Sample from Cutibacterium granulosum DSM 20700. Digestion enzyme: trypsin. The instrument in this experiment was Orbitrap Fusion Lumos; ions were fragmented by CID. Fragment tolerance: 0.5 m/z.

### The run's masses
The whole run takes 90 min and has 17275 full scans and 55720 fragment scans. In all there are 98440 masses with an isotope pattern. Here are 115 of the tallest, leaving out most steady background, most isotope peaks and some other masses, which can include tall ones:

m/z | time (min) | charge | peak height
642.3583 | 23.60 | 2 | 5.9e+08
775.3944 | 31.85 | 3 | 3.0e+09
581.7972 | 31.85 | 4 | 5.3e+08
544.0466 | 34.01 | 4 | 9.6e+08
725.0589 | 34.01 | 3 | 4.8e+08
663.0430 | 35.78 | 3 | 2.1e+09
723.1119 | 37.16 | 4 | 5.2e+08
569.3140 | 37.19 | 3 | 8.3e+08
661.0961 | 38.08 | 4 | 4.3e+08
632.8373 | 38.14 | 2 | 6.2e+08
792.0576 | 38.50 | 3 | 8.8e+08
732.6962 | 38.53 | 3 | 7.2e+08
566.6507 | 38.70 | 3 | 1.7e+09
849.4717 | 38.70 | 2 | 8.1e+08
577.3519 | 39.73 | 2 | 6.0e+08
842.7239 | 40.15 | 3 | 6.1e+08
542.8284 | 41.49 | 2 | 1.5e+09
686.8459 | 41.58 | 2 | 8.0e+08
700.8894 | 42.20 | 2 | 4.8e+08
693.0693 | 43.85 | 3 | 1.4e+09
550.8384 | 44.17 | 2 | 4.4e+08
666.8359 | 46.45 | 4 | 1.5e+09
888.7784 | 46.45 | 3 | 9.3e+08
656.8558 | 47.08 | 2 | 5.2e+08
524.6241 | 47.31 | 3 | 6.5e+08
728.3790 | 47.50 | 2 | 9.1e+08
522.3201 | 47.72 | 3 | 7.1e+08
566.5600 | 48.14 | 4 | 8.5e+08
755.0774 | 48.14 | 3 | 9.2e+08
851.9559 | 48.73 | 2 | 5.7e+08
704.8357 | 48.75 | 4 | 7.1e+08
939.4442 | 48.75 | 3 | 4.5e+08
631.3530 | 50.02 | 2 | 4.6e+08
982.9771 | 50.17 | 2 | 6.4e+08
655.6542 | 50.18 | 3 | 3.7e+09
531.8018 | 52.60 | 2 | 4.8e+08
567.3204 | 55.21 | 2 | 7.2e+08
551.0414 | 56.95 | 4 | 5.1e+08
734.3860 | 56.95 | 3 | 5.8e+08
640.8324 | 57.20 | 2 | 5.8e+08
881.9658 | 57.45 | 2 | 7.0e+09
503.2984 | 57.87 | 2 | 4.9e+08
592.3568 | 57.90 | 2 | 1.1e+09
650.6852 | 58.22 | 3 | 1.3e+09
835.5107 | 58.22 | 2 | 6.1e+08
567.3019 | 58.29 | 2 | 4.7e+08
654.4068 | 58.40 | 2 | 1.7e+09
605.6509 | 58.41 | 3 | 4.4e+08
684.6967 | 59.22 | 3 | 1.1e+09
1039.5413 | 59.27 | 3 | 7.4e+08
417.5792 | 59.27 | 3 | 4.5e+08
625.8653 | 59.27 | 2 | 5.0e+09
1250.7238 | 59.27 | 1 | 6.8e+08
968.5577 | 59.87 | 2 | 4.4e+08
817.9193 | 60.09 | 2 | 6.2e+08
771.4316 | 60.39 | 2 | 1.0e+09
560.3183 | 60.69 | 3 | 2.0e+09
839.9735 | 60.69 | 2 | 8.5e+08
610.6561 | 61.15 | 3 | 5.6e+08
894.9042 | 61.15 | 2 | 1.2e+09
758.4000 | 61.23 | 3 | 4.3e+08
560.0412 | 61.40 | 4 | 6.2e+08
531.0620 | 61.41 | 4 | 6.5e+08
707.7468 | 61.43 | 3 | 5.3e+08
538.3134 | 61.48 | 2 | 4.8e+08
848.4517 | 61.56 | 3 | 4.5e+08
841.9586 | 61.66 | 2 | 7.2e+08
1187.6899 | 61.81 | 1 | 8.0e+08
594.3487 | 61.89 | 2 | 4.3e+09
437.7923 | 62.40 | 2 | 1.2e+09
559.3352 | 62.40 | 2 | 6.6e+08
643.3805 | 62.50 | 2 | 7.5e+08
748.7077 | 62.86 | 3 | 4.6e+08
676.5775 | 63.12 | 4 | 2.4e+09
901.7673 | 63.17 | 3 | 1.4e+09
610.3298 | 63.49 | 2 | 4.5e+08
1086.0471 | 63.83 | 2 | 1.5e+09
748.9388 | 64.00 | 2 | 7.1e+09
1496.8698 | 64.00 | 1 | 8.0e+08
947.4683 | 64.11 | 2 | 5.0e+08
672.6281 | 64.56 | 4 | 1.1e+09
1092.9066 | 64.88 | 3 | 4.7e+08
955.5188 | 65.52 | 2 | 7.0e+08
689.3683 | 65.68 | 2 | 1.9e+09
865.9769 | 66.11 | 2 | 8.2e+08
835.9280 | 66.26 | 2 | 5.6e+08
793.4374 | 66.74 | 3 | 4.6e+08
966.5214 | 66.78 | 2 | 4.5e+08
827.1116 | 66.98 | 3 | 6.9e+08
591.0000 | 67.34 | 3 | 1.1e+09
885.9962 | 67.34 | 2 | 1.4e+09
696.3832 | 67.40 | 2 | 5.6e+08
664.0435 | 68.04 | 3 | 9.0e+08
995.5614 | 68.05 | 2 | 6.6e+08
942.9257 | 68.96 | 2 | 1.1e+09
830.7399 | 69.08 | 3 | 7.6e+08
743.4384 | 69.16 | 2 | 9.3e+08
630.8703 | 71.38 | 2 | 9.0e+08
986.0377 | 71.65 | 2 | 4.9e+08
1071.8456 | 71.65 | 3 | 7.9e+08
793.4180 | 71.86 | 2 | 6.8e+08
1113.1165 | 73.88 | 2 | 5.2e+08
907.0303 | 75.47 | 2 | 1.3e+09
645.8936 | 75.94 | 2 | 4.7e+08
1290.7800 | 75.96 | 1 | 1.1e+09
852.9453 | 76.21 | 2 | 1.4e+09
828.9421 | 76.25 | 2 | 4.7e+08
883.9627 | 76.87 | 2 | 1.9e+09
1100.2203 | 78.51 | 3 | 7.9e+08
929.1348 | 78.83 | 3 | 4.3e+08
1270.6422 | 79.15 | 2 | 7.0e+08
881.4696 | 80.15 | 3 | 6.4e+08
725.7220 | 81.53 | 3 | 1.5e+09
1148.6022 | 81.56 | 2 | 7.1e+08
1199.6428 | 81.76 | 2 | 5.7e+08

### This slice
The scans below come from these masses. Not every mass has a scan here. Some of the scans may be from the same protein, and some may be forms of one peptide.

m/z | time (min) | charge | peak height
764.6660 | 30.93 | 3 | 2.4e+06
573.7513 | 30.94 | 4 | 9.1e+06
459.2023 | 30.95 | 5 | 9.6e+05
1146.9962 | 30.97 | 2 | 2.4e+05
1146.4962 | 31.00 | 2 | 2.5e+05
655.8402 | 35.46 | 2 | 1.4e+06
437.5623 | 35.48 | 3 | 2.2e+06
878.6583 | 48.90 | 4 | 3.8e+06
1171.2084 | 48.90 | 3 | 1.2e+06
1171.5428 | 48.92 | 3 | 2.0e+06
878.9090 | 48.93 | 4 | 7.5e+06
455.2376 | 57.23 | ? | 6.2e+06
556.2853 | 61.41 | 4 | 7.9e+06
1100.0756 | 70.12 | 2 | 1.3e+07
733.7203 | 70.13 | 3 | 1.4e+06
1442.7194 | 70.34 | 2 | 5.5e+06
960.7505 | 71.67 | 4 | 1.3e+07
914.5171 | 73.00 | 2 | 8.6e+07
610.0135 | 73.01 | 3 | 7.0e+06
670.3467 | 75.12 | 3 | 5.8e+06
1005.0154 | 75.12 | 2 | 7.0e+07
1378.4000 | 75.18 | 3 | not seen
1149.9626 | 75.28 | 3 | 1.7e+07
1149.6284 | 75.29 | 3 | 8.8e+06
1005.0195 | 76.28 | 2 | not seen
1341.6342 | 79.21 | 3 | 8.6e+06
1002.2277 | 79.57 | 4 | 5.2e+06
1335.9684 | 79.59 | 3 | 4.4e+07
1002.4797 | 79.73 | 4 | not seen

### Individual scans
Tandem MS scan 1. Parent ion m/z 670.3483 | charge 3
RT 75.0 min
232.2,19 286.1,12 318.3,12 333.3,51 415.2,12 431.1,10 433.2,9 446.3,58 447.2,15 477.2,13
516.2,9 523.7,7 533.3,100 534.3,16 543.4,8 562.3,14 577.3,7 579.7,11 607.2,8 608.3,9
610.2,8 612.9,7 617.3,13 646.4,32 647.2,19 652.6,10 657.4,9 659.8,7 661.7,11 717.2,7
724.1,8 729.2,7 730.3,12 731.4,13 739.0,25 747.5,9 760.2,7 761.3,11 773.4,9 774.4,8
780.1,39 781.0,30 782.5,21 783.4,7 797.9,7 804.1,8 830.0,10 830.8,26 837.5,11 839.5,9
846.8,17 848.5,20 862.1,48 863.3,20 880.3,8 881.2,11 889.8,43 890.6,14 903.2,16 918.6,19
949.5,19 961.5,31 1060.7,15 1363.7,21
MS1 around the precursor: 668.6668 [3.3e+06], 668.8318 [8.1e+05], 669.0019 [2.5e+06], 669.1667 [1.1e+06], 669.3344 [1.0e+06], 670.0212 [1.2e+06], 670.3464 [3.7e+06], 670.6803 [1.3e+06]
Fragment ions:
* 232.2 = y2
* 333.3 = y3
* 446.3 = y4
* 533.3 = y5
* 646.4 = y6
* 761.3 = y7
* 848.5 = y8
* 949.5 = y9
* 717.2 = y14++
* 846.8 = y17++
* 903.2 = y18++
* 318.3 = b3
* 433.2 = b4
* 577.3 = b6
* 747.5 = b8
* 961.5 = b10
* 1060.7 = b11
* 1363.7 = b14
* 739.0 = b15++
* 782.5 = b16++
* 889.8 = b18++
* 780.1 = y16-H2O++
* 837.5 = y17-H2O++
* 415.2 = b4-H2O
* 773.4 = b16-H2O++
* 830.0 = b17-H2O++
* 880.3 = b18-H2O++
* 447.2 = y4 M+1
* 534.3 = y5 M+1
Interpretation: GFLDGSGIDVVTSDISLTGR
Match confidence: 99%
Source protein: Isocitrate dehydrogenase [NADP] (H641_08677, U1EUH2)

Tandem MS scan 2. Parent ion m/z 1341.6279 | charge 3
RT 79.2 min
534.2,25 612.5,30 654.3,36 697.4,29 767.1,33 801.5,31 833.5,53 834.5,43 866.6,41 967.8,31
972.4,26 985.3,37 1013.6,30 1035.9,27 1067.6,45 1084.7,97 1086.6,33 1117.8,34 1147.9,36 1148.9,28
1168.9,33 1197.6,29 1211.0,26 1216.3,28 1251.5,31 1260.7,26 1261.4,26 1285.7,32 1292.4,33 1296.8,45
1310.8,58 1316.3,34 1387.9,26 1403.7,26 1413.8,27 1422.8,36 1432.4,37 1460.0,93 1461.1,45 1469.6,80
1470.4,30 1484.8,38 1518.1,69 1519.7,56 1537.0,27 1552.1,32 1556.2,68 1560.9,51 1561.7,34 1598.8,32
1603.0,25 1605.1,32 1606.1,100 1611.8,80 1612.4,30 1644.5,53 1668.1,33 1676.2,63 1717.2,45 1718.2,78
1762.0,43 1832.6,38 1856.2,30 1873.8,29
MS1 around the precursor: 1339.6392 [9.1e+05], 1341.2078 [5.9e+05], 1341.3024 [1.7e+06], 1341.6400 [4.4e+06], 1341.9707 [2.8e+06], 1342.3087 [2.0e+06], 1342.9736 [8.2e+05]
Fragment ions:
* 1035.9 = y18++
* 1117.8 = y19++
* 1261.4 = y22++
* 1310.8 = y23++
* 1460.0 = y26++
* 1518.1 = y27++
* 1611.8 = y29++
* 1676.2 = y30++
* 801.5 = b8
* 1403.7 = b14
* 1606.1 = b30++
* 1603.0 = y29-H2O++
* 1197.6 = y33-H2O+++
Interpretation: TVLTSGLETSDGEIVDATYM(ox)SVAELDDFYAHTLDQ(deam)AK
Match confidence: 55%
Source protein: Isocitrate dehydrogenase [NADP] (H641_08677, U1EUH2), if the peptide is right

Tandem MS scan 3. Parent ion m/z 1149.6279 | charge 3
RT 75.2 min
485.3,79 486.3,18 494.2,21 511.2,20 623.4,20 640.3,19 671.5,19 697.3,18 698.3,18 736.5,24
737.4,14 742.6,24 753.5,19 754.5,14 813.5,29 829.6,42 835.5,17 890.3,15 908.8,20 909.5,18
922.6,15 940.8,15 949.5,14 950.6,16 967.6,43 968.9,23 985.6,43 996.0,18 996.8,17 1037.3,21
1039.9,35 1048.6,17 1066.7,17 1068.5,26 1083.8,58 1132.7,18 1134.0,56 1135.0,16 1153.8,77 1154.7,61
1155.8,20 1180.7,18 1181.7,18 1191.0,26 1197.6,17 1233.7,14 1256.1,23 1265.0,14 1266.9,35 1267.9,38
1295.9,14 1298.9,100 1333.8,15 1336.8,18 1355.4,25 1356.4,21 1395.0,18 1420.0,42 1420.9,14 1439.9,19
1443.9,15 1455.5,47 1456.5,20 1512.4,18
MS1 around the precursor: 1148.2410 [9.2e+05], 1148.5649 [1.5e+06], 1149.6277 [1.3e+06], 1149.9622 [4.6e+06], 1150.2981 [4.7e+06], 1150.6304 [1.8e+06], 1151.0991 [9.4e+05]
Fragment ions:
* 485.3 = y4
* 671.5 = y6
* 742.6 = y7
* 829.6 = y8
* 1153.8 = y11
* 1266.9 = y12
* 1395.0 = y13
* 890.3 = y17++
* 996.0 = y19++
* 1039.9 = y20++
* 1134.0 = y22++
* 1068.5 = b10
* 922.6 = b9-NH3
* 486.3 = y4 M+1
* 1154.7 = y11 M+1
Interpretation: VPDNLAELSELTSSPDASIIKLPNISASVPQLK
Match confidence: 90%
Source protein: Isocitrate dehydrogenase [NADP] (H641_08677, U1EUH2)

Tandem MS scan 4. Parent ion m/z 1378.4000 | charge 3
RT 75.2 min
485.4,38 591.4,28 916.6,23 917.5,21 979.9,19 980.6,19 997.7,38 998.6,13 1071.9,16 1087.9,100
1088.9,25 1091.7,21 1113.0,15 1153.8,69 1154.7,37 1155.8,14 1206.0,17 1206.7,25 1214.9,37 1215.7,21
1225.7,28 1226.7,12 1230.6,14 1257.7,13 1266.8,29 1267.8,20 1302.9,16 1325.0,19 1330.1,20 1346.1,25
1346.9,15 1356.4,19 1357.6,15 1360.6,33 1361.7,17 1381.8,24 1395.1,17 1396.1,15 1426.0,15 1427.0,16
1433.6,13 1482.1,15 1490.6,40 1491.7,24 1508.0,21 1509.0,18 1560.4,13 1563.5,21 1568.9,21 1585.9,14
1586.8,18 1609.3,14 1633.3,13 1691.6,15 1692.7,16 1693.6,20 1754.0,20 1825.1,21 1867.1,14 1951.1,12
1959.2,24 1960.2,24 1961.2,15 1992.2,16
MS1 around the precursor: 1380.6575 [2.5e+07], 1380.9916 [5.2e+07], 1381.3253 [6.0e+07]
Fragment ions:
* 485.4 = y4
* 1153.8 = y11
* 1266.8 = y12
* 1508.0 = y14
* 1568.9 = y30++
* 1225.7 = y35+++
* 997.7 = b9
* 1754.0 = b16
* 1867.1 = b17
* 1071.9 = b20++
* 1433.6 = b27++
* 1490.6 = b28++
* 1206.7 = b11-H2O
* 1951.1 = b18-NH3
* 1360.6 = b26-H2O++
* 998.6 = b9 M+1
* 1154.7 = y11 M+1
* 1267.8 = y12 M+1
* 1509.0 = y14 M+1
Interpretation: LDDDARVPDNLAELSELTSSPDASIIKLPNISASVPQLK selected as M+1
Match confidence: 25%
Other contenders: LDDDARVPDNLAELSELTSSPDASIIKLPN(deam)ISASVPQLK - 15%; LDDDARVPDN(deam)LAELSELTSSPDASIIKLPNISASVPQLK - 10%
Source protein: Isocitrate dehydrogenase [NADP] (H641_08677, U1EUH2), if the peptide is right

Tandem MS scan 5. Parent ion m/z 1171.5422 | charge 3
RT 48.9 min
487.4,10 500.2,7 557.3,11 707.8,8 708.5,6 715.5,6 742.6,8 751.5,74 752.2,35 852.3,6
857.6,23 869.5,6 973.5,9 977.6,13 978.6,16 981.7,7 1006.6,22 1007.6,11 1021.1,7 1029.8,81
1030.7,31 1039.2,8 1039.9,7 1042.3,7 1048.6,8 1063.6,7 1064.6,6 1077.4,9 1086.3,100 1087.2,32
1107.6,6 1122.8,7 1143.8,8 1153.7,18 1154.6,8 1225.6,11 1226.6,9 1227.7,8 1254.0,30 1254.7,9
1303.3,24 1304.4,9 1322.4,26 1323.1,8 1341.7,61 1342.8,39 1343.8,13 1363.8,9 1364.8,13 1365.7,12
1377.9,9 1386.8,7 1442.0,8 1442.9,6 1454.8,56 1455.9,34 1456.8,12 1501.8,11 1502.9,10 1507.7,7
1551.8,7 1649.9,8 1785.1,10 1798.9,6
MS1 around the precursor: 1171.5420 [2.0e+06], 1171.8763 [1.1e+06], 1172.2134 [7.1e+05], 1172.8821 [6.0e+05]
Fragment ions:
* 715.5 = y6
* 973.5 = y8
* 487.4 = y8++
* 708.5 = y12++
* 752.2 = y13++
* 981.7 = y17++
* 1029.8 = y18++
* 1086.3 = y19++
* 1225.6 = y21++
* 1254.0 = y22++
* 1322.4 = y23++
* 1386.8 = y24++
* 1048.6 = y27+++
* 500.2 = b5
* 869.5 = b8
* 1006.6 = b9
* 1063.6 = b10
* 1341.7 = b12
* 1454.8 = b13
* 1551.8 = b14
* 1798.9 = b16
* 1021.1 = y18-H2O++
* 1377.9 = y24-H2O++
* 1442.0 = y25-H2O++
* 1153.7 = b21-H2O++
* 978.6 = a9
* 1007.6 = b9 M+1
* 1342.8 = b12 M+1
* 1455.9 = b13 M+1
Interpretation: AAIDELQQHGYDIPSC(cam)PDSPQ(deam)TDEEREIAAR
Match confidence: 50%
Other contenders: AAIDELQQHGYDIPSC(cam)PDSPQTDEEREIAAR selected as M+1 - 40%
Deamidation and a 13C precursor both add about 1 Da.
Source protein: Isocitrate dehydrogenase [NADP] (H641_08677, U1EUH2)

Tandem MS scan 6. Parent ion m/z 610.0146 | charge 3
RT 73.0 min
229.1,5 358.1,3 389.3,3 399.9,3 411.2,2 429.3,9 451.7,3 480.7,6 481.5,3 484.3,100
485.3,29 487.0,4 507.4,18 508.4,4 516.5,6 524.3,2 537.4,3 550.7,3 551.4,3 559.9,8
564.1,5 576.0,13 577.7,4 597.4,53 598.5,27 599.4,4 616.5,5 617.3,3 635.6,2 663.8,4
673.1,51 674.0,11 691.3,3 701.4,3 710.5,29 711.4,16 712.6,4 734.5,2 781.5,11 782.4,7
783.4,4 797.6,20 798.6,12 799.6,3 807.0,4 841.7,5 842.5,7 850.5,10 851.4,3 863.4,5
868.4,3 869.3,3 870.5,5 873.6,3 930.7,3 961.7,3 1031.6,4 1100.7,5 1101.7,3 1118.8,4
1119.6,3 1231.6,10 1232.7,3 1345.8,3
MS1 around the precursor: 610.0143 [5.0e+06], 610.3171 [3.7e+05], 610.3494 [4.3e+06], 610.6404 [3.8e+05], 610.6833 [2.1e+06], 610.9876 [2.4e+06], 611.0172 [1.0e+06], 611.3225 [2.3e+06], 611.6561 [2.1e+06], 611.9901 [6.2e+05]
Fragment ions:
* 484.3 = y4
* 597.4 = y5
* 710.5 = y6
* 797.6 = y7
* 524.3 = y9++
* 1118.8 = y10
* 229.1 = b2
* 358.1 = b3
* 429.3 = b4
* 781.5 = b8
* 868.4 = b9
* 1031.6 = b10
* 1231.6 = b12
* 673.1 = b13++
* 411.2 = b4-H2O
* 850.5 = b9-H2O
* 507.4 = b10-H2O++
* 559.9 = b11++ or y10++
* 485.3 = y4 M+1
* 598.5 = y5 M+1
* 711.4 = y6 M+1
* 782.4 = b8 M+1
* 798.6 = y7 M+1
* 851.4 = b9-H2O M+1
* 1119.6 = y10 M+1
* 1232.7 = b12 M+1
Interpretation: IDEAPALASYSLLPIVR
Match confidence: 99%
Source protein: Isocitrate dehydrogenase [NADP] (H641_08677, U1EUH2)

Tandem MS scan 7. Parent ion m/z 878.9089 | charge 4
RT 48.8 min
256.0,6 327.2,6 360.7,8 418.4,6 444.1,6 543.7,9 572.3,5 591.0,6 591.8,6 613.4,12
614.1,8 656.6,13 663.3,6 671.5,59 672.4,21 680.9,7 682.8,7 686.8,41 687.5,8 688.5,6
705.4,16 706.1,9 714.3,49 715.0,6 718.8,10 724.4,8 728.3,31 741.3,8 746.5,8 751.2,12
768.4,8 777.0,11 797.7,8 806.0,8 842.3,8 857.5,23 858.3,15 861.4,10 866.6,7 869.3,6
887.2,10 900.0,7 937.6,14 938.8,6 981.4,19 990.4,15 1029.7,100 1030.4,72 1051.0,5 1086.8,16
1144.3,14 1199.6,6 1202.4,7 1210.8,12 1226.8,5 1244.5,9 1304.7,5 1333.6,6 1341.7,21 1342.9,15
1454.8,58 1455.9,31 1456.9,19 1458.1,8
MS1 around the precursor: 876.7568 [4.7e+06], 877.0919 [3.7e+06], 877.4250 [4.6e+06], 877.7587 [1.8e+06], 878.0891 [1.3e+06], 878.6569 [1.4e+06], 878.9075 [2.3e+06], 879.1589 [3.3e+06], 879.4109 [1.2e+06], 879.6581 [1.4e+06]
Fragment ions:
* 857.5 = y15++
* 572.3 = y15+++
* 937.6 = y16++
* 1029.7 = y18++
* 686.8 = y18+++
* 613.4 = b6
* 741.3 = b7
* 869.3 = b8
* 1226.8 = b11
* 614.1 = b11++
* 1341.7 = b12
* 671.5 = b12++
* 1454.8 = b13
* 728.3 = b13++
* 900.0 = b16++
* 724.4 = b7-NH3 or y19+++
* 1342.9 = b12 M+1
* 1455.9 = b13 M+1
Interpretation: AAIDELQQHGYDIPSC(cam)PDSPQTDEEREIAAR selected as M+1
Match confidence: 85%
Other contenders: AAIDELQQHGYDIPSC(cam)PDSPQ(deam)TDEEREIAAR - 5%
Deamidation and a 13C precursor both add about 1 Da.
Source protein: Isocitrate dehydrogenase [NADP] (H641_08677, U1EUH2)

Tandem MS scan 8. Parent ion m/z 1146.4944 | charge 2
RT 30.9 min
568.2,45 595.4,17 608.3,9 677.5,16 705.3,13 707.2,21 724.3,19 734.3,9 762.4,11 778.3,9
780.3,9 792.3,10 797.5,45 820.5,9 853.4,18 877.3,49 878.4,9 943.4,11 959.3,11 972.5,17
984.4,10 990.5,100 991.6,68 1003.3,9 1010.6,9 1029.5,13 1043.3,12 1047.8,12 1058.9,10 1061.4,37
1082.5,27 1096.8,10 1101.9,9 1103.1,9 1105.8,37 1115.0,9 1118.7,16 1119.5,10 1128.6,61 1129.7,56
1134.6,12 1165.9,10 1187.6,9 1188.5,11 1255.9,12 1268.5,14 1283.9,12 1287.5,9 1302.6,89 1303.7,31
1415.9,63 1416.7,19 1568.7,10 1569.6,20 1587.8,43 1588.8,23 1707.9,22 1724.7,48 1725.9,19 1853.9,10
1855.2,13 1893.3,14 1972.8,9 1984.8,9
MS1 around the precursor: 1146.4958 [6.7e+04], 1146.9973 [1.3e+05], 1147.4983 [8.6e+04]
Fragment ions:
* 595.4 = y5
* 724.3 = y6
* 853.4 = y7
* 990.5 = y8
* 1105.8 = y9
* 1268.5 = y10
* 1415.9 = y11
* 1587.8 = y13
* 1724.7 = y14
* 1853.9 = y15
* 1984.8 = y16
* 1061.4 = y17++
* 568.2 = b5
* 705.3 = b6
* 762.4 = b7
* 877.3 = b8
* 1187.6 = b10
* 1302.6 = b11
* 1568.7 = b13
* 972.5 = y8-H2O
* 1569.6 = y13-H2O
* 677.5 = a6
* 734.3 = a7
* 878.4 = b8 M+1
* 991.6 = y8 M+1
* 1303.7 = b11 M+1
* 1416.7 = y11 M+1
* 1588.8 = y13 M+1
Interpretation: VAHMEHGDFYDHEESFVSR
Match confidence: 99%
Source protein: Isocitrate dehydrogenase [NADP] (H641_08677, U1EUH2)

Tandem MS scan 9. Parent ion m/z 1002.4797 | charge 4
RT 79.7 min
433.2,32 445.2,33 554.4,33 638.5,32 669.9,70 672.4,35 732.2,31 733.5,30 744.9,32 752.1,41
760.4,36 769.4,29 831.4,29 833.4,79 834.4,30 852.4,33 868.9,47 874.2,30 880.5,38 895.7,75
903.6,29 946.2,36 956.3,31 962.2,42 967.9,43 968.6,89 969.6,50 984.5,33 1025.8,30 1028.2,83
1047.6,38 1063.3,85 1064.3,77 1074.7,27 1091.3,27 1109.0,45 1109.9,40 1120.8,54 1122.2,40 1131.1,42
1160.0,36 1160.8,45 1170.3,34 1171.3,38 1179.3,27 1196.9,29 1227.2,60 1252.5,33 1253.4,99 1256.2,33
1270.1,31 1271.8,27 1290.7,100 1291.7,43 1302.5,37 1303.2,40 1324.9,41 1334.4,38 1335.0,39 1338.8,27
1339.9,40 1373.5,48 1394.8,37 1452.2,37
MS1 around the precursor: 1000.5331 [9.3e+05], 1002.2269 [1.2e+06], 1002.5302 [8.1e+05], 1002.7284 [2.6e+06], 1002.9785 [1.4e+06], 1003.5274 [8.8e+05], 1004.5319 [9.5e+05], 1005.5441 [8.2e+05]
Fragment ions:
* 1109.0 = y19++
* 1160.0 = y20++
* 1252.5 = y22++
* 1452.2 = y26++
* 672.4 = b7
* 1290.7 = b13
* 895.7 = b18++
* 1171.3 = b23++
* 1302.5 = y23++ or y36+++
* 1291.7 = b13 M+1
Interpretation: TVLTSGLETSDGEIVDATYMSVAELDDFYAHTLDQAK selected as M+1
Match confidence: 85%
Source protein: Isocitrate dehydrogenase [NADP] (H641_08677, U1EUH2)

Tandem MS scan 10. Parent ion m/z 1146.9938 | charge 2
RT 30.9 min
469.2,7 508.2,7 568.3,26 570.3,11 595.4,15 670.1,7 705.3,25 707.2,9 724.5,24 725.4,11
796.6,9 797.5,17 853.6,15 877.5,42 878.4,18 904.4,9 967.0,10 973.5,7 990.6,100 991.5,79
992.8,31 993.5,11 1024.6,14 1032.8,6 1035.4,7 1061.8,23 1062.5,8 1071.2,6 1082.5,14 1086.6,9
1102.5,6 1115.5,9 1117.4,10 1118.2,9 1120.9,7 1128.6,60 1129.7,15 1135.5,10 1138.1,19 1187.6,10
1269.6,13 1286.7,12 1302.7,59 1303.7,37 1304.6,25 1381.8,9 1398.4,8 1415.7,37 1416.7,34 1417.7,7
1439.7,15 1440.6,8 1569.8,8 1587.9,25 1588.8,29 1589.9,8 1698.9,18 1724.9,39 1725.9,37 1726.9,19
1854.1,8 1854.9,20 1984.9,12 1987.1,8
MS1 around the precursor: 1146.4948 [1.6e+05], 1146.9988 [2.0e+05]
Fragment ions:
* 508.2 = y4
* 595.4 = y5
* 724.5 = y6
* 853.6 = y7
* 990.6 = y8
* 1415.7 = y11
* 1587.9 = y13
* 1724.9 = y14
* 1984.9 = y16
* 1061.8 = y17++
* 568.3 = b5
* 705.3 = b6
* 877.5 = b8
* 1024.6 = b9
* 1187.6 = b10
* 1302.7 = b11
* 1439.7 = b12
* 973.5 = y8-NH3
* 1569.8 = y13-H2O
* 725.4 = y6 M+1
* 878.4 = b8 M+1
* 991.5 = y8 M+1
* 1303.7 = b11 M+1
* 1416.7 = y11 M+1
* 1440.6 = b12 M+1
* 1588.8 = y13 M+1
* 1725.9 = y14 M+1
Interpretation: VAHMEHGDFYDHEESFVSR selected as M+1
Match confidence: 99%
Source protein: Isocitrate dehydrogenase [NADP] (H641_08677, U1EUH2)

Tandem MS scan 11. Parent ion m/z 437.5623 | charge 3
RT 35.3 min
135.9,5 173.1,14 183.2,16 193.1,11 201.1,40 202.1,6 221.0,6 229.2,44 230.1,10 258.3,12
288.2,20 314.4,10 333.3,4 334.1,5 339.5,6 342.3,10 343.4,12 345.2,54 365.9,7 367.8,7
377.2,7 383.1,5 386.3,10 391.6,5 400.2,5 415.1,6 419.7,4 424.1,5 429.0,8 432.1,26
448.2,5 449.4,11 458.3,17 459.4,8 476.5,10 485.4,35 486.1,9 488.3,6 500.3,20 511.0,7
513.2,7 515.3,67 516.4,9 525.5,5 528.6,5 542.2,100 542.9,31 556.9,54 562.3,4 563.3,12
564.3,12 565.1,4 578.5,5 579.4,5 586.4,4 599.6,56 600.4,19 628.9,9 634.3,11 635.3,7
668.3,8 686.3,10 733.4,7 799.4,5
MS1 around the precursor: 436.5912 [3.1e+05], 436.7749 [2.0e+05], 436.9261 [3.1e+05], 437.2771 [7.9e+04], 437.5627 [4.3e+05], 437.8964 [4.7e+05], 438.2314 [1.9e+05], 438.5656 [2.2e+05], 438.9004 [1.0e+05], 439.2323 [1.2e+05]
Fragment ions:
* 333.3 = y3
* 448.2 = y4
* 563.3 = y5
* 634.3 = y6
* 733.4 = y7
* 485.4 = y9++
* 542.2 = y10++
* 599.6 = y11++
* 229.2 = b2
* 342.3 = b3
* 578.5 = b5
* 339.5 = b6++
* 258.3 = y2-H2O
* 476.5 = y9-H2O++
* 201.1 = a2
Interpretation: LDIVHVADDGTR
Match confidence: 99%
Source protein: Isocitrate dehydrogenase [NADP] (H641_08677, U1EUH2)

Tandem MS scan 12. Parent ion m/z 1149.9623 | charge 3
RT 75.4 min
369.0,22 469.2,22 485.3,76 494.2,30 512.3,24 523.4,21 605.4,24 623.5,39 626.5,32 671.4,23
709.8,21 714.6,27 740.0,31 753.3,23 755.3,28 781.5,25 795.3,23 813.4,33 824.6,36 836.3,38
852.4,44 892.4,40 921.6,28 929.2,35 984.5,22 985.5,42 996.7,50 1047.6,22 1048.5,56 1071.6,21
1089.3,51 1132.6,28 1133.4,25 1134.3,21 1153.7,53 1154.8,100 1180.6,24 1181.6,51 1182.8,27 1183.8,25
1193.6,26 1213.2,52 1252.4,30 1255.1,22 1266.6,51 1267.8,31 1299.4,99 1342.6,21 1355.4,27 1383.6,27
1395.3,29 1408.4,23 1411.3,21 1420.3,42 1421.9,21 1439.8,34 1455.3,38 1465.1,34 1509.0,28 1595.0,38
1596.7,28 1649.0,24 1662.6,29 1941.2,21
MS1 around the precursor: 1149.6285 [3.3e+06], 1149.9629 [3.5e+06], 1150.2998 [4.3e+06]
Fragment ions:
* 485.3 = y4
* 671.4 = y6
* 1154.8 = y11
* 1509.0 = y14
* 755.3 = y14++
* 996.7 = y19++
* 1255.1 = y24++
* 1355.4 = y26++
* 1455.3 = y28++
* 852.4 = b8
* 1181.6 = b11
* 1595.0 = b31++
* 921.6 = b9-H2O
Interpretation: VPDNLAELSELTSSPDASIIKLPN(deam)ISASVPQLK
Match confidence: 75%
Source protein: Isocitrate dehydrogenase [NADP] (H641_08677, U1EUH2), if the peptide is right

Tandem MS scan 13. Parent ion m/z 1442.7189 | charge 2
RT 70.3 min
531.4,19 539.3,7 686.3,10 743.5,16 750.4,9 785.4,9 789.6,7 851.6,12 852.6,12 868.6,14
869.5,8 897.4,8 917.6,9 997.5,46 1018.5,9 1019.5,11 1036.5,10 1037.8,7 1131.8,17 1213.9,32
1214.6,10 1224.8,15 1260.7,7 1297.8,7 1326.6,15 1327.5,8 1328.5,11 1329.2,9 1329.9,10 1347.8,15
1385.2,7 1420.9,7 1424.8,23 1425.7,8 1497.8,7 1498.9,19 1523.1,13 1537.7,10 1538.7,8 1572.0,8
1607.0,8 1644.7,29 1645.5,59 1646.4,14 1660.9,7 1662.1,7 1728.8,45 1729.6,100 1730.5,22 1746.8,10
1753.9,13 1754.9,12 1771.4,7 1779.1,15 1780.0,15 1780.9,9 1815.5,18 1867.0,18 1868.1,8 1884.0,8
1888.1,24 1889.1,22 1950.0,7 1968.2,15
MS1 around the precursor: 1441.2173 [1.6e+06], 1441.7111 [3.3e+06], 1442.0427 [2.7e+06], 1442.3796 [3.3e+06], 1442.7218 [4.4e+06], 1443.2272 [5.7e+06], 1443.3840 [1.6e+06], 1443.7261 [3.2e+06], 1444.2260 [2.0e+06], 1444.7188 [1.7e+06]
Fragment ions:
* 531.4 = y5
* 743.5 = y7
* 917.6 = y9
* 1018.5 = y10
* 1131.8 = y11
* 1260.7 = y12
* 1347.8 = y13
* 1660.9 = y16
* 1888.1 = y18
* 1213.9 = y23++
* 686.3 = b6
* 785.4 = b7
* 997.5 = b9
* 1224.8 = b11
* 1424.8 = b13
* 1537.7 = b14
* 1753.9 = b16
* 1867.0 = b17
* 1968.2 = b18
* 1572.0 = y15-H2O
* 1607.0 = b15-H2O
* 1950.0 = b18-H2O
* 1425.7 = b13 M+1
* 1538.7 = b14 M+1
* 1662.1 = y16 M+1
* 1754.9 = b16 M+1
* 1868.1 = b17 M+1
* 1889.1 = y18 M+1
Interpretation: LDDDARVPDNLAELSELTSSPDASIIK
Match confidence: 90%
Source protein: Isocitrate dehydrogenase [NADP] (H641_08677, U1EUH2)

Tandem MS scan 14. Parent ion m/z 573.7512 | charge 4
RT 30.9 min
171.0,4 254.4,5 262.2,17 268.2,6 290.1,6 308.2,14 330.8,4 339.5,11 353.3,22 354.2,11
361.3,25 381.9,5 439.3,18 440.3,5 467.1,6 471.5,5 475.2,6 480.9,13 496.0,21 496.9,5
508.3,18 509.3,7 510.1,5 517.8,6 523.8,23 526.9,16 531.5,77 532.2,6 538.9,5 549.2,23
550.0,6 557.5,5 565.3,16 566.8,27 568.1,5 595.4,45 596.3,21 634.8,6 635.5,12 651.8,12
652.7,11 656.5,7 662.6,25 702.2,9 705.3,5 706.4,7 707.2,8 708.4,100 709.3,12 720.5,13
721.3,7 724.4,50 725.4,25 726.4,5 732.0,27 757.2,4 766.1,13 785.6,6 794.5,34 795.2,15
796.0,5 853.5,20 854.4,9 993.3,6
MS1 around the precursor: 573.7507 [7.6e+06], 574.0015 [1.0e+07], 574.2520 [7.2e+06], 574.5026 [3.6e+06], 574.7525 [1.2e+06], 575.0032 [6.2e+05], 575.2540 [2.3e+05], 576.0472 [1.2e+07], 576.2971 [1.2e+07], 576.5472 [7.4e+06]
The same neutral mass as scan 8, in a different charge state and at about the same time. The peaks in common include scan 8's b6, y5, y6 and y7.
Fragment ions:
* 262.2 = y2
* 361.3 = y3
* 508.3 = y4
* 595.4 = y5
* 724.4 = y6
* 853.5 = y7
* 496.0 = y8++
* 634.8 = y10++
* 708.4 = y11++
* 766.1 = y12++
* 794.5 = y13++
* 662.6 = y16+++
* 732.0 = y18+++
* 308.2 = b3
* 705.3 = b6
* 353.3 = b6++
* 381.9 = b7++
* 651.8 = b11++
* 720.5 = b12++
* 566.8 = b14+++
* 706.4 = y6-H2O
* 290.1 = b3-H2O
* 439.3 = b4 or b8++
* 509.3 = y4 M+1
* 596.3 = y5 M+1
* 725.4 = y6 M+1
* 854.4 = y7 M+1
Interpretation: VAHMEHGDFYDHEESFVSR
Match confidence: 99%
Source protein: Isocitrate dehydrogenase [NADP] (H641_08677, U1EUH2)

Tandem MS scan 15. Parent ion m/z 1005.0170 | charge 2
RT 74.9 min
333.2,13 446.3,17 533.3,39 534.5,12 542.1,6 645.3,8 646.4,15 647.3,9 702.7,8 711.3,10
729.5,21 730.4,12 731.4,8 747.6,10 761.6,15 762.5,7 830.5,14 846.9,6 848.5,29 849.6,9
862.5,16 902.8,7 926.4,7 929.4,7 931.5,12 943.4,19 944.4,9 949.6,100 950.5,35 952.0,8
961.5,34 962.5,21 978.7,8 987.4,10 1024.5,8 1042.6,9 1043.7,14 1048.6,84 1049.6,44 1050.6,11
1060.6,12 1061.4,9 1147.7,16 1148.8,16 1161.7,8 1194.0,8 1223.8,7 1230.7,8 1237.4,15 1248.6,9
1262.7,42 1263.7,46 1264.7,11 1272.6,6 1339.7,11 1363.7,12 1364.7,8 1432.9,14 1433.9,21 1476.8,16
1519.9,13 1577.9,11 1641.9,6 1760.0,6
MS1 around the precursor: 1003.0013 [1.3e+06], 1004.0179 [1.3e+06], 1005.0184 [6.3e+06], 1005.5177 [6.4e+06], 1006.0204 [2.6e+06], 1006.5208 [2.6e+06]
The same neutral mass as scan 1, in a different charge state and at about the same time. Recurring here: that scan's y3, y4, y5, y6, y7, y8, y9 and y17++.
Fragment ions:
* 333.2 = y3
* 446.3 = y4
* 533.3 = y5
* 646.4 = y6
* 761.6 = y7
* 848.5 = y8
* 949.6 = y9
* 1048.6 = y10
* 1147.7 = y11
* 1262.7 = y12
* 1432.9 = y14
* 1519.9 = y15
* 846.9 = y17++
* 747.6 = b8
* 862.5 = b9
* 961.5 = b10
* 1060.6 = b11
* 1161.7 = b12
* 1248.6 = b13
* 1363.7 = b14
* 1476.8 = b15
* 830.5 = y8-H2O
* 931.5 = y9-H2O
* 729.5 = b8-H2O
* 943.4 = b10-H2O
* 1042.6 = b11-H2O
* 1230.7 = b13-H2O
* 1760.0 = b18-H2O
* 534.5 = y5 M+1
* 730.4 = b8-H2O M+1
* 762.5 = y7 M+1
* 849.6 = y8 M+1
* 944.4 = b10-H2O M+1
* 950.5 = y9 M+1
* 962.5 = b10 M+1
* 1049.6 = y10 M+1
* 1061.4 = b11 M+1
* 1364.7 = b14 M+1
Interpretation: GFLDGSGIDVVTSDISLTGR
Match confidence: 99%
Source protein: Isocitrate dehydrogenase [NADP] (H641_08677, U1EUH2)

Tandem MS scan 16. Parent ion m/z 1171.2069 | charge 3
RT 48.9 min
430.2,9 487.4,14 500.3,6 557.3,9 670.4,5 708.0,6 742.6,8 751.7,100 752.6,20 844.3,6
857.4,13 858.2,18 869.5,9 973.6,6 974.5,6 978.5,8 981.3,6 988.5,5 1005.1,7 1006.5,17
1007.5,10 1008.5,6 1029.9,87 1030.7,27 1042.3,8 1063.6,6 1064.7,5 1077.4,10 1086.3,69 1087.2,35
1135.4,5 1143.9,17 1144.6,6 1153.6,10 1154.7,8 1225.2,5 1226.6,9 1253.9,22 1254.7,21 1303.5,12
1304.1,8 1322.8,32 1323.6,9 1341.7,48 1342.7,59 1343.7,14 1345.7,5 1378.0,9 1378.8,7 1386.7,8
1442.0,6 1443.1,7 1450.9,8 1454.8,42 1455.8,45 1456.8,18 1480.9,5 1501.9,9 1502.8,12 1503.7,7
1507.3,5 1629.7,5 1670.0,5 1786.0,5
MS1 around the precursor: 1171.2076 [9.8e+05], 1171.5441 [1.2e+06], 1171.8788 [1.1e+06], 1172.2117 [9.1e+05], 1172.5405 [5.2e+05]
Fragment ions:
* 430.2 = y4
* 844.3 = y7
* 973.6 = y8
* 487.4 = y8++
* 708.0 = y12++
* 1501.9 = y13
* 751.7 = y13++
* 857.4 = y15++
* 981.3 = y17++
* 1029.9 = y18++
* 1143.9 = y20++
* 1225.2 = y21++
* 1253.9 = y22++
* 1005.1 = y26+++
* 500.3 = b5
* 869.5 = b8
* 1006.5 = b9
* 1063.6 = b10
* 1226.6 = b11
* 1341.7 = b12
* 1454.8 = b13
* 988.5 = b9-H2O
* 978.5 = a9
* 1077.4 = y19-H2O++ or y19-NH3++
* 1086.3 = y19++ or y28+++
* 1007.5 = b9 M+1
* 1064.7 = b10 M+1
* 1455.8 = b13 M+1
Interpretation: AAIDELQQHGYDIPSC(cam)PDSPQTDEEREIAAR
Match confidence: 90%
Source protein: Isocitrate dehydrogenase [NADP] (H641_08677, U1EUH2)

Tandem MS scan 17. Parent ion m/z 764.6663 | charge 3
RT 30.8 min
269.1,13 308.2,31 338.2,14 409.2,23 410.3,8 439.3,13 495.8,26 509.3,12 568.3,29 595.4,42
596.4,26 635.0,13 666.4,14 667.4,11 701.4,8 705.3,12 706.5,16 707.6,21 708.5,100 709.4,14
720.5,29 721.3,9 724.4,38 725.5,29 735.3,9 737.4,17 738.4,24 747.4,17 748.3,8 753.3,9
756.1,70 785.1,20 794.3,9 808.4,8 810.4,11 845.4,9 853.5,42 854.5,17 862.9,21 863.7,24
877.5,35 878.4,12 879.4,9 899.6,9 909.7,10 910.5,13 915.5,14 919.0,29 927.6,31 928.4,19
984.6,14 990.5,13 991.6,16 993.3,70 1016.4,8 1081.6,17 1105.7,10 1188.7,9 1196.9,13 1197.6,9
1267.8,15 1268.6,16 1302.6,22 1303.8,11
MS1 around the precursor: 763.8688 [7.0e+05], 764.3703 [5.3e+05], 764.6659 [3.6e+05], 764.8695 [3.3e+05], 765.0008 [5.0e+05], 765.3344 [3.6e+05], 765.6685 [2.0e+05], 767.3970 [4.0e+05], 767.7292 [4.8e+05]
Same neutral mass as scan 14, in a different charge state and at about the same time. Shared peaks include that scan's b12++, y5, y6, y7, y8++, y10++, y11++ and y13++.
Fragment ions:
* 595.4 = y5
* 724.4 = y6
* 853.5 = y7
* 990.5 = y8
* 495.8 = y8++
* 1105.7 = y9
* 1268.6 = y10
* 635.0 = y10++
* 708.5 = y11++
* 794.3 = y13++
* 862.9 = y14++
* 927.6 = y15++
* 993.3 = y16++
* 308.2 = b3
* 439.3 = b4
* 568.3 = b5
* 705.3 = b6
* 877.5 = b8
* 1302.6 = b11
* 720.5 = b12++
* 785.1 = b13++
* 1016.4 = b17++
* 854.5 = y7 M+1
* 878.4 = b8 M+1
* 1303.8 = b11 M+1
Interpretation: VAHMEHGDFYDHEESFVSR
Match confidence: 99%
Source protein: Isocitrate dehydrogenase [NADP] (H641_08677, U1EUH2)

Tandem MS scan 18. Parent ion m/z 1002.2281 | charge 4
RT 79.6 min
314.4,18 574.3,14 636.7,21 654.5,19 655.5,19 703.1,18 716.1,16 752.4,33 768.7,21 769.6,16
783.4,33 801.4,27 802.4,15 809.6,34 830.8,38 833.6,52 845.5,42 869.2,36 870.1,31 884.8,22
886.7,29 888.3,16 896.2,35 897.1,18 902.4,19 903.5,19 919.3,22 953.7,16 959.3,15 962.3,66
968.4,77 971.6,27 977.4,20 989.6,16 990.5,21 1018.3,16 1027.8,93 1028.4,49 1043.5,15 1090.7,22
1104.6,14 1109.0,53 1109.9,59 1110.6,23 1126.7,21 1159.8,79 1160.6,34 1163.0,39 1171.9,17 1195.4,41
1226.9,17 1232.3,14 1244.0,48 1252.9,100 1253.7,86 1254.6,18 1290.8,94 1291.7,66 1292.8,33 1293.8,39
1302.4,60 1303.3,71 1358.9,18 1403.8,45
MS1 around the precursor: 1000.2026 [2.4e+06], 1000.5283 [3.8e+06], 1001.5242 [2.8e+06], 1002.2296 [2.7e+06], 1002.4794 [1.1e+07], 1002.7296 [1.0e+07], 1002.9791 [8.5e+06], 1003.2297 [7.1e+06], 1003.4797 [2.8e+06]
Fragment ions:
* 574.3 = y5
* 833.6 = y14++
* 1027.8 = y18++
* 1109.0 = y19++
* 1159.8 = y20++
* 1195.4 = y21++
* 1252.9 = y22++
* 1302.4 = y23++
* 1358.9 = y24++
* 314.4 = b3
* 801.4 = b8
* 902.4 = b9
* 989.6 = b10
* 1104.6 = b11
* 1290.8 = b13
* 1403.8 = b14
* 977.4 = b19++
* 654.5 = b7-H2O
* 783.4 = b8-H2O
* 971.6 = b10-H2O
* 886.7 = b18-H2O++
* 1126.7 = b22-H2O++
* 968.4 = y26+++ or b19-H2O++
* 802.4 = b8 M+1
* 1291.7 = b13 M+1
Interpretation: TVLTSGLETSDGEIVDATYMSVAELDDFYAHTLDQAK
Match confidence: 99%
Source protein: Isocitrate dehydrogenase [NADP] (H641_08677, U1EUH2)

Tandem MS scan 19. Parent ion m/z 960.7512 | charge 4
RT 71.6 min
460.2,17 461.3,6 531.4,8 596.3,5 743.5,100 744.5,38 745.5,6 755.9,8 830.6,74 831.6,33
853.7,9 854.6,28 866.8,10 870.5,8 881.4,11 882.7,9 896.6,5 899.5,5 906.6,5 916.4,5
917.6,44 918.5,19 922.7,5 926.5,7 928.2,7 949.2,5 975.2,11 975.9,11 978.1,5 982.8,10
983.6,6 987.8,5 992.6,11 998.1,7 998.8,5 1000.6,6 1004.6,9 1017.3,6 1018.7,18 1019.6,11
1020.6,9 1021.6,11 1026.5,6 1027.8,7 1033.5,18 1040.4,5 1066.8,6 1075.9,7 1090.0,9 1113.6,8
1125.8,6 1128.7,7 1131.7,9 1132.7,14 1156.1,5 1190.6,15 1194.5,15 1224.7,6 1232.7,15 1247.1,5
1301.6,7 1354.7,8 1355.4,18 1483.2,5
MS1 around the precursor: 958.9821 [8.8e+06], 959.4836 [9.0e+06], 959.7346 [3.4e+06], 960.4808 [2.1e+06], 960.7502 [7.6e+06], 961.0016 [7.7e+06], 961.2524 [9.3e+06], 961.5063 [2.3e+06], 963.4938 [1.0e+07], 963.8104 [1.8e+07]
Fragment ions:
* 531.4 = y5
* 743.5 = y7
* 830.6 = y8
* 917.6 = y9
* 1018.7 = y10
* 1131.7 = y11
* 870.5 = b15++
* 1033.5 = b18++
* 1125.8 = b20++
* 1190.6 = b21++
* 1354.7 = b24++
* 975.2 = b26+++
* 899.5 = y9-H2O
* 1000.6 = y10-H2O
* 1090.0 = b19++ or y30+++
* 744.5 = y7 M+1
* 831.6 = y8 M+1
* 918.5 = y9 M+1
* 1019.6 = y10 M+1
Interpretation: ILAQFPERLDDDARVPDNLAELSELTSSPDASIIK selected as M+1
Match confidence: 90%
Source protein: Isocitrate dehydrogenase [NADP] (H641_08677, U1EUH2)

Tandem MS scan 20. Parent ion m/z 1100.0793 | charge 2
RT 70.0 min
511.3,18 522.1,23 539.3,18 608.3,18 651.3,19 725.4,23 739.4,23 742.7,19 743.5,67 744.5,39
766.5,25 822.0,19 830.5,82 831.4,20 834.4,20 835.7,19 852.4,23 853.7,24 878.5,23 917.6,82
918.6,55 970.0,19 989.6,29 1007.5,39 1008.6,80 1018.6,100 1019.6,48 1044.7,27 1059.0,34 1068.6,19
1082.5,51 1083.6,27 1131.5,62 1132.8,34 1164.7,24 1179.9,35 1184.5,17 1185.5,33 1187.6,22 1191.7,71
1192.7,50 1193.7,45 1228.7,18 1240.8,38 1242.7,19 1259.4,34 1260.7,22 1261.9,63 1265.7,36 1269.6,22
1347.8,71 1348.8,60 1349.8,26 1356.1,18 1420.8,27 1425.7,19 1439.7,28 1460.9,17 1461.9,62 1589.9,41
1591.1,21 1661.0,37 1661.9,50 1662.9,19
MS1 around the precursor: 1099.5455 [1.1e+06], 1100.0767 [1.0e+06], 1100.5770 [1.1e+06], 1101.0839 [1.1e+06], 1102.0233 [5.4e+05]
Against scan 13, the neutral mass is about 685.28 Da lighter. Recurring here: scan 13's y7, y9, y10, y11, y12, y13 and y16. Moved by the same mass: that scan's b11 to 539.3 (b5 here), b13 to 739.4 (b7 here), b14 to 852.4 (b8 here), b16 to 1068.6 (b10 here).
Fragment ions:
* 743.5 = y7
* 830.5 = y8
* 917.6 = y9
* 1018.6 = y10
* 1131.5 = y11
* 1260.7 = y12
* 1347.8 = y13
* 1460.9 = y14
* 1589.9 = y15
* 1661.0 = y16
* 539.3 = b5
* 739.4 = b7
* 852.4 = b8
* 1068.6 = b10
* 1242.7 = y12-H2O
* 822.0 = y16-H2O++
* 1164.7 = b11-NH3
* 1265.7 = b12-NH3
* 1439.7 = b14-NH3
* 744.5 = y7 M+1
* 831.4 = y8 M+1
* 918.6 = y9 M+1
* 1019.6 = y10 M+1
* 1348.8 = y13 M+1
* 1591.1 = y15 M+1
Interpretation: VPDNLAELSELTSSPDASIIK
Match confidence: 99%
Source protein: Isocitrate dehydrogenase [NADP] (H641_08677, U1EUH2)

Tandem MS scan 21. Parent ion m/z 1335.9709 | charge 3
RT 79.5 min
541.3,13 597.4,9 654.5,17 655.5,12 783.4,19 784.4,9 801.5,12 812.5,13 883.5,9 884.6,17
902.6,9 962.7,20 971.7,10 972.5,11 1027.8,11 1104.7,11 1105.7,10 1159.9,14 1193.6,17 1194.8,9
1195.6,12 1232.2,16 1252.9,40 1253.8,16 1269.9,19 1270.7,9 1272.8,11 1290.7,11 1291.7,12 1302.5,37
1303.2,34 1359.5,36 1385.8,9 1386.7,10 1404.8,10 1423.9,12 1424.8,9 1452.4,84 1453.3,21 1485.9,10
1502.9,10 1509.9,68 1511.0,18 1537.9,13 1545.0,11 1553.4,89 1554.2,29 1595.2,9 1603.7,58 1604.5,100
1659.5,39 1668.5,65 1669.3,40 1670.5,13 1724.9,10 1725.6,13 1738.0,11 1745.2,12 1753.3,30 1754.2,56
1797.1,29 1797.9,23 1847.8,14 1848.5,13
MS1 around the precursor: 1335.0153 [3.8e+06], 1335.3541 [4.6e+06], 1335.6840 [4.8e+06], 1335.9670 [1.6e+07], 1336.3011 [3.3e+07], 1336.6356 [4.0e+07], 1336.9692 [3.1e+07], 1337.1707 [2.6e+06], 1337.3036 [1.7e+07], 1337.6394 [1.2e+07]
The same neutral mass as scan 18, at another charge and at about the same time. The peaks in common include scan 18's b8, b9, b11, b13, y18++, y20++ and y22++.
Fragment ions:
* 812.5 = y7
* 883.5 = y8
* 1193.6 = y10
* 597.4 = y10++
* 1027.8 = y18++
* 1159.9 = y20++
* 1252.9 = y22++
* 1753.3 = y32++
* 801.5 = b8
* 902.6 = b9
* 1104.7 = b11
* 1290.7 = b13
* 1502.9 = b15
* 541.3 = b6-H2O
* 783.4 = b8-H2O
* 884.6 = b9-H2O
* 971.7 = b10-H2O
* 1385.8 = b14-H2O
* 1302.5 = y23++ or y36+++
* 784.4 = b8-H2O M+1
* 1105.7 = b11 M+1
* 1194.8 = y10 M+1
Interpretation: TVLTSGLETSDGEIVDATYMSVAELDDFYAHTLDQAK
Match confidence: 90%
Source protein: Isocitrate dehydrogenase [NADP] (H641_08677, U1EUH2)

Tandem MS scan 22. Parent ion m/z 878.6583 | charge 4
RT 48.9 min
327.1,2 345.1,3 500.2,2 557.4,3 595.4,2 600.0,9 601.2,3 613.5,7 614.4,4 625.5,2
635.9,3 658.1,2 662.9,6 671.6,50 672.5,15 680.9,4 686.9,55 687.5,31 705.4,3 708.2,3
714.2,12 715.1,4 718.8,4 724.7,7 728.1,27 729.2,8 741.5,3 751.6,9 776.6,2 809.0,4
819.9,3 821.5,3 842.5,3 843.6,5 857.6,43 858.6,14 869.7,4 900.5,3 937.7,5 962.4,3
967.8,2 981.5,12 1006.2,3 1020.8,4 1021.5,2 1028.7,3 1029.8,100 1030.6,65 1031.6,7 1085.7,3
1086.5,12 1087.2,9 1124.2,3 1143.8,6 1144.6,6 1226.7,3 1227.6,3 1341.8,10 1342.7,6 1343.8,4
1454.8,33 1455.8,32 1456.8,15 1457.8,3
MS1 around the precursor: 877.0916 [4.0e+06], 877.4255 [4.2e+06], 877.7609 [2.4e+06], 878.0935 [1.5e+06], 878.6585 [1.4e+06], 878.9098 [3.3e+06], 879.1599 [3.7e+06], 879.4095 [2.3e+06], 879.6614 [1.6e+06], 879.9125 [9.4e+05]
The same neutral mass as scan 16, in a different charge state and at about the same time. Shared peaks include scan 16's b8, b11, b12, b13, y13++, y15++, y18++ and y20++.
Fragment ions:
* 751.6 = y13++
* 809.0 = y14++
* 857.6 = y15++
* 937.7 = y16++
* 1029.8 = y18++
* 686.9 = y18+++
* 1143.8 = y20++
* 613.5 = b6
* 741.5 = b7
* 869.7 = b8
* 1226.7 = b11
* 1341.8 = b12
* 671.6 = b12++
* 1454.8 = b13
* 728.1 = b13++
* 776.6 = b14++
* 1006.2 = b18++
* 1227.6 = b11 M+1
* 1342.7 = b12 M+1
* 1455.8 = b13 M+1
Interpretation: AAIDELQQHGYDIPSC(cam)PDSPQTDEEREIAAR
Match confidence: 99%
Source protein: Isocitrate dehydrogenase [NADP] (H641_08677, U1EUH2)

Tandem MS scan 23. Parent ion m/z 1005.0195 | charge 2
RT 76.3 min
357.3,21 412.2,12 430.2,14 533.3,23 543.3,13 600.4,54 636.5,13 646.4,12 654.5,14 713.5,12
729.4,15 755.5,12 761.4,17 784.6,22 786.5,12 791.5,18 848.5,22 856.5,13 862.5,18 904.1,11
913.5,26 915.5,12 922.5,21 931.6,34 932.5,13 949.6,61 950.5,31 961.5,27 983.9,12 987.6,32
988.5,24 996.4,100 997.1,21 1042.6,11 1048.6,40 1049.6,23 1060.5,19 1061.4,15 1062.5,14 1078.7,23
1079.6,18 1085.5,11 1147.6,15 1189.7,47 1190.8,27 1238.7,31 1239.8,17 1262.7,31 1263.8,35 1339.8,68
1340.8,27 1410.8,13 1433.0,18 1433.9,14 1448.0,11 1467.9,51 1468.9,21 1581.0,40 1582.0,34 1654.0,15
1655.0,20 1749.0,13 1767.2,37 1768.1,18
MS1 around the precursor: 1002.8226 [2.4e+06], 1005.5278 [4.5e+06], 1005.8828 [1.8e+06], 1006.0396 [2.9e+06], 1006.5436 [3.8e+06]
Same neutral mass as scan 1, at another charge. Shared peaks include that scan's b10, b11, y5, y6, y7, y8 and y9.
Fragment ions:
* 533.3 = y5
* 646.4 = y6
* 761.4 = y7
* 848.5 = y8
* 949.6 = y9
* 1048.6 = y10
* 1147.6 = y11
* 1262.7 = y12
* 862.5 = b9
* 961.5 = b10
* 1060.5 = b11
* 729.4 = b8-H2O
* 1042.6 = b11-H2O
* 996.4 = p-H2O++
* 950.5 = y9 M+1
* 1049.6 = y10 M+1
* 1061.4 = b11 M+1
Interpretation: GFLDGSGIDVVTSDISLTGR
Match confidence: 90%
Source protein: Isocitrate dehydrogenase [NADP] (H641_08677, U1EUH2)

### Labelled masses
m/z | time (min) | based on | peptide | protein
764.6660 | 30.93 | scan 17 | VAHMEHGDFYDHEESFVSR | Isocitrate dehydrogenase [NADP] (U1EUH2)
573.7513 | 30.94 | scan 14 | VAHMEHGDFYDHEESFVSR | Isocitrate dehydrogenase [NADP] (U1EUH2)
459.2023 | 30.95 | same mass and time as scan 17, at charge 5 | VAHMEHGDFYDHEESFVSR | Isocitrate dehydrogenase [NADP] (U1EUH2)
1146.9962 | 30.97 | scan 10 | VAHMEHGDFYDHEESFVSR selected as M+1 | Isocitrate dehydrogenase [NADP] (U1EUH2)
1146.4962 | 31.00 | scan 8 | VAHMEHGDFYDHEESFVSR | Isocitrate dehydrogenase [NADP] (U1EUH2)
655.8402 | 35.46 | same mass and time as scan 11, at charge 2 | LDIVHVADDGTR | Isocitrate dehydrogenase [NADP] (U1EUH2)
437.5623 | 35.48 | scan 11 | LDIVHVADDGTR | Isocitrate dehydrogenase [NADP] (U1EUH2)
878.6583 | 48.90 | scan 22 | AAIDELQQHGYDIPSC(cam)PDSPQTDEEREIAAR | Isocitrate dehydrogenase [NADP] (U1EUH2)
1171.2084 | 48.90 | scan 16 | AAIDELQQHGYDIPSC(cam)PDSPQTDEEREIAAR | Isocitrate dehydrogenase [NADP] (U1EUH2)
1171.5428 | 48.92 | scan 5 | AAIDELQQHGYDIPSC(cam)PDSPQ(deam)TDEEREIAAR (uncertain) | Isocitrate dehydrogenase [NADP] (U1EUH2)
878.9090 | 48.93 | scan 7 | AAIDELQQHGYDIPSC(cam)PDSPQTDEEREIAAR selected as M+1 | Isocitrate dehydrogenase [NADP] (U1EUH2)
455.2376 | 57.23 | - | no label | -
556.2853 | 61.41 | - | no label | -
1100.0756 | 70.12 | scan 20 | VPDNLAELSELTSSPDASIIK | Isocitrate dehydrogenase [NADP] (U1EUH2)
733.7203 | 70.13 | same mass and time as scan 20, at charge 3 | VPDNLAELSELTSSPDASIIK | Isocitrate dehydrogenase [NADP] (U1EUH2)
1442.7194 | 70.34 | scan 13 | LDDDARVPDNLAELSELTSSPDASIIK | Isocitrate dehydrogenase [NADP] (U1EUH2)
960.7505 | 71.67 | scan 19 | ILAQFPERLDDDARVPDNLAELSELTSSPDASIIK selected as M+1 | Isocitrate dehydrogenase [NADP] (U1EUH2)
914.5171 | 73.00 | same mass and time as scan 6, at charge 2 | IDEAPALASYSLLPIVR | Isocitrate dehydrogenase [NADP] (U1EUH2)
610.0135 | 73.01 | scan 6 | IDEAPALASYSLLPIVR | Isocitrate dehydrogenase [NADP] (U1EUH2)
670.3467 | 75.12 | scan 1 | GFLDGSGIDVVTSDISLTGR | Isocitrate dehydrogenase [NADP] (U1EUH2)
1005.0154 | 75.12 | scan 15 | GFLDGSGIDVVTSDISLTGR | Isocitrate dehydrogenase [NADP] (U1EUH2)
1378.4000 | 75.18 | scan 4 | LDDDARVPDNLAELSELTSSPDASIIKLPNISASVPQLK selected as M+1 (only a guess) | Isocitrate dehydrogenase [NADP] (U1EUH2), if the peptide is right
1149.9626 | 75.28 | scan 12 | VPDNLAELSELTSSPDASIIKLPN(deam)ISASVPQLK (uncertain) | Isocitrate dehydrogenase [NADP] (U1EUH2), if the peptide is right
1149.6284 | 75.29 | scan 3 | VPDNLAELSELTSSPDASIIKLPNISASVPQLK | Isocitrate dehydrogenase [NADP] (U1EUH2)
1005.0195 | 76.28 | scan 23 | GFLDGSGIDVVTSDISLTGR | Isocitrate dehydrogenase [NADP] (U1EUH2)
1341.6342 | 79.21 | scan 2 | TVLTSGLETSDGEIVDATYM(ox)SVAELDDFYAHTLDQ(deam)AK (uncertain) | Isocitrate dehydrogenase [NADP] (U1EUH2), if the peptide is right
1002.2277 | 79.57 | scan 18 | TVLTSGLETSDGEIVDATYMSVAELDDFYAHTLDQAK | Isocitrate dehydrogenase [NADP] (U1EUH2)
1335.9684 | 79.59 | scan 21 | TVLTSGLETSDGEIVDATYMSVAELDDFYAHTLDQAK | Isocitrate dehydrogenase [NADP] (U1EUH2)
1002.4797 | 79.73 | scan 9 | TVLTSGLETSDGEIVDATYMSVAELDDFYAHTLDQAK selected as M+1 | Isocitrate dehydrogenase [NADP] (U1EUH2)

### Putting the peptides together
- Scans 1, 3, 5, 6, 7, 8, 9, 10, 11, 13, 14, 15, 16, 17, 18, 19, 20, 21, 22 and 23: 10 peptides of Isocitrate dehydrogenase [NADP] (H641_08677, U1EUH2). These scans cover residues 9-123, 171-189 and 193-241 of its 736 residues. Scans 2, 4 and 12 may belong here too.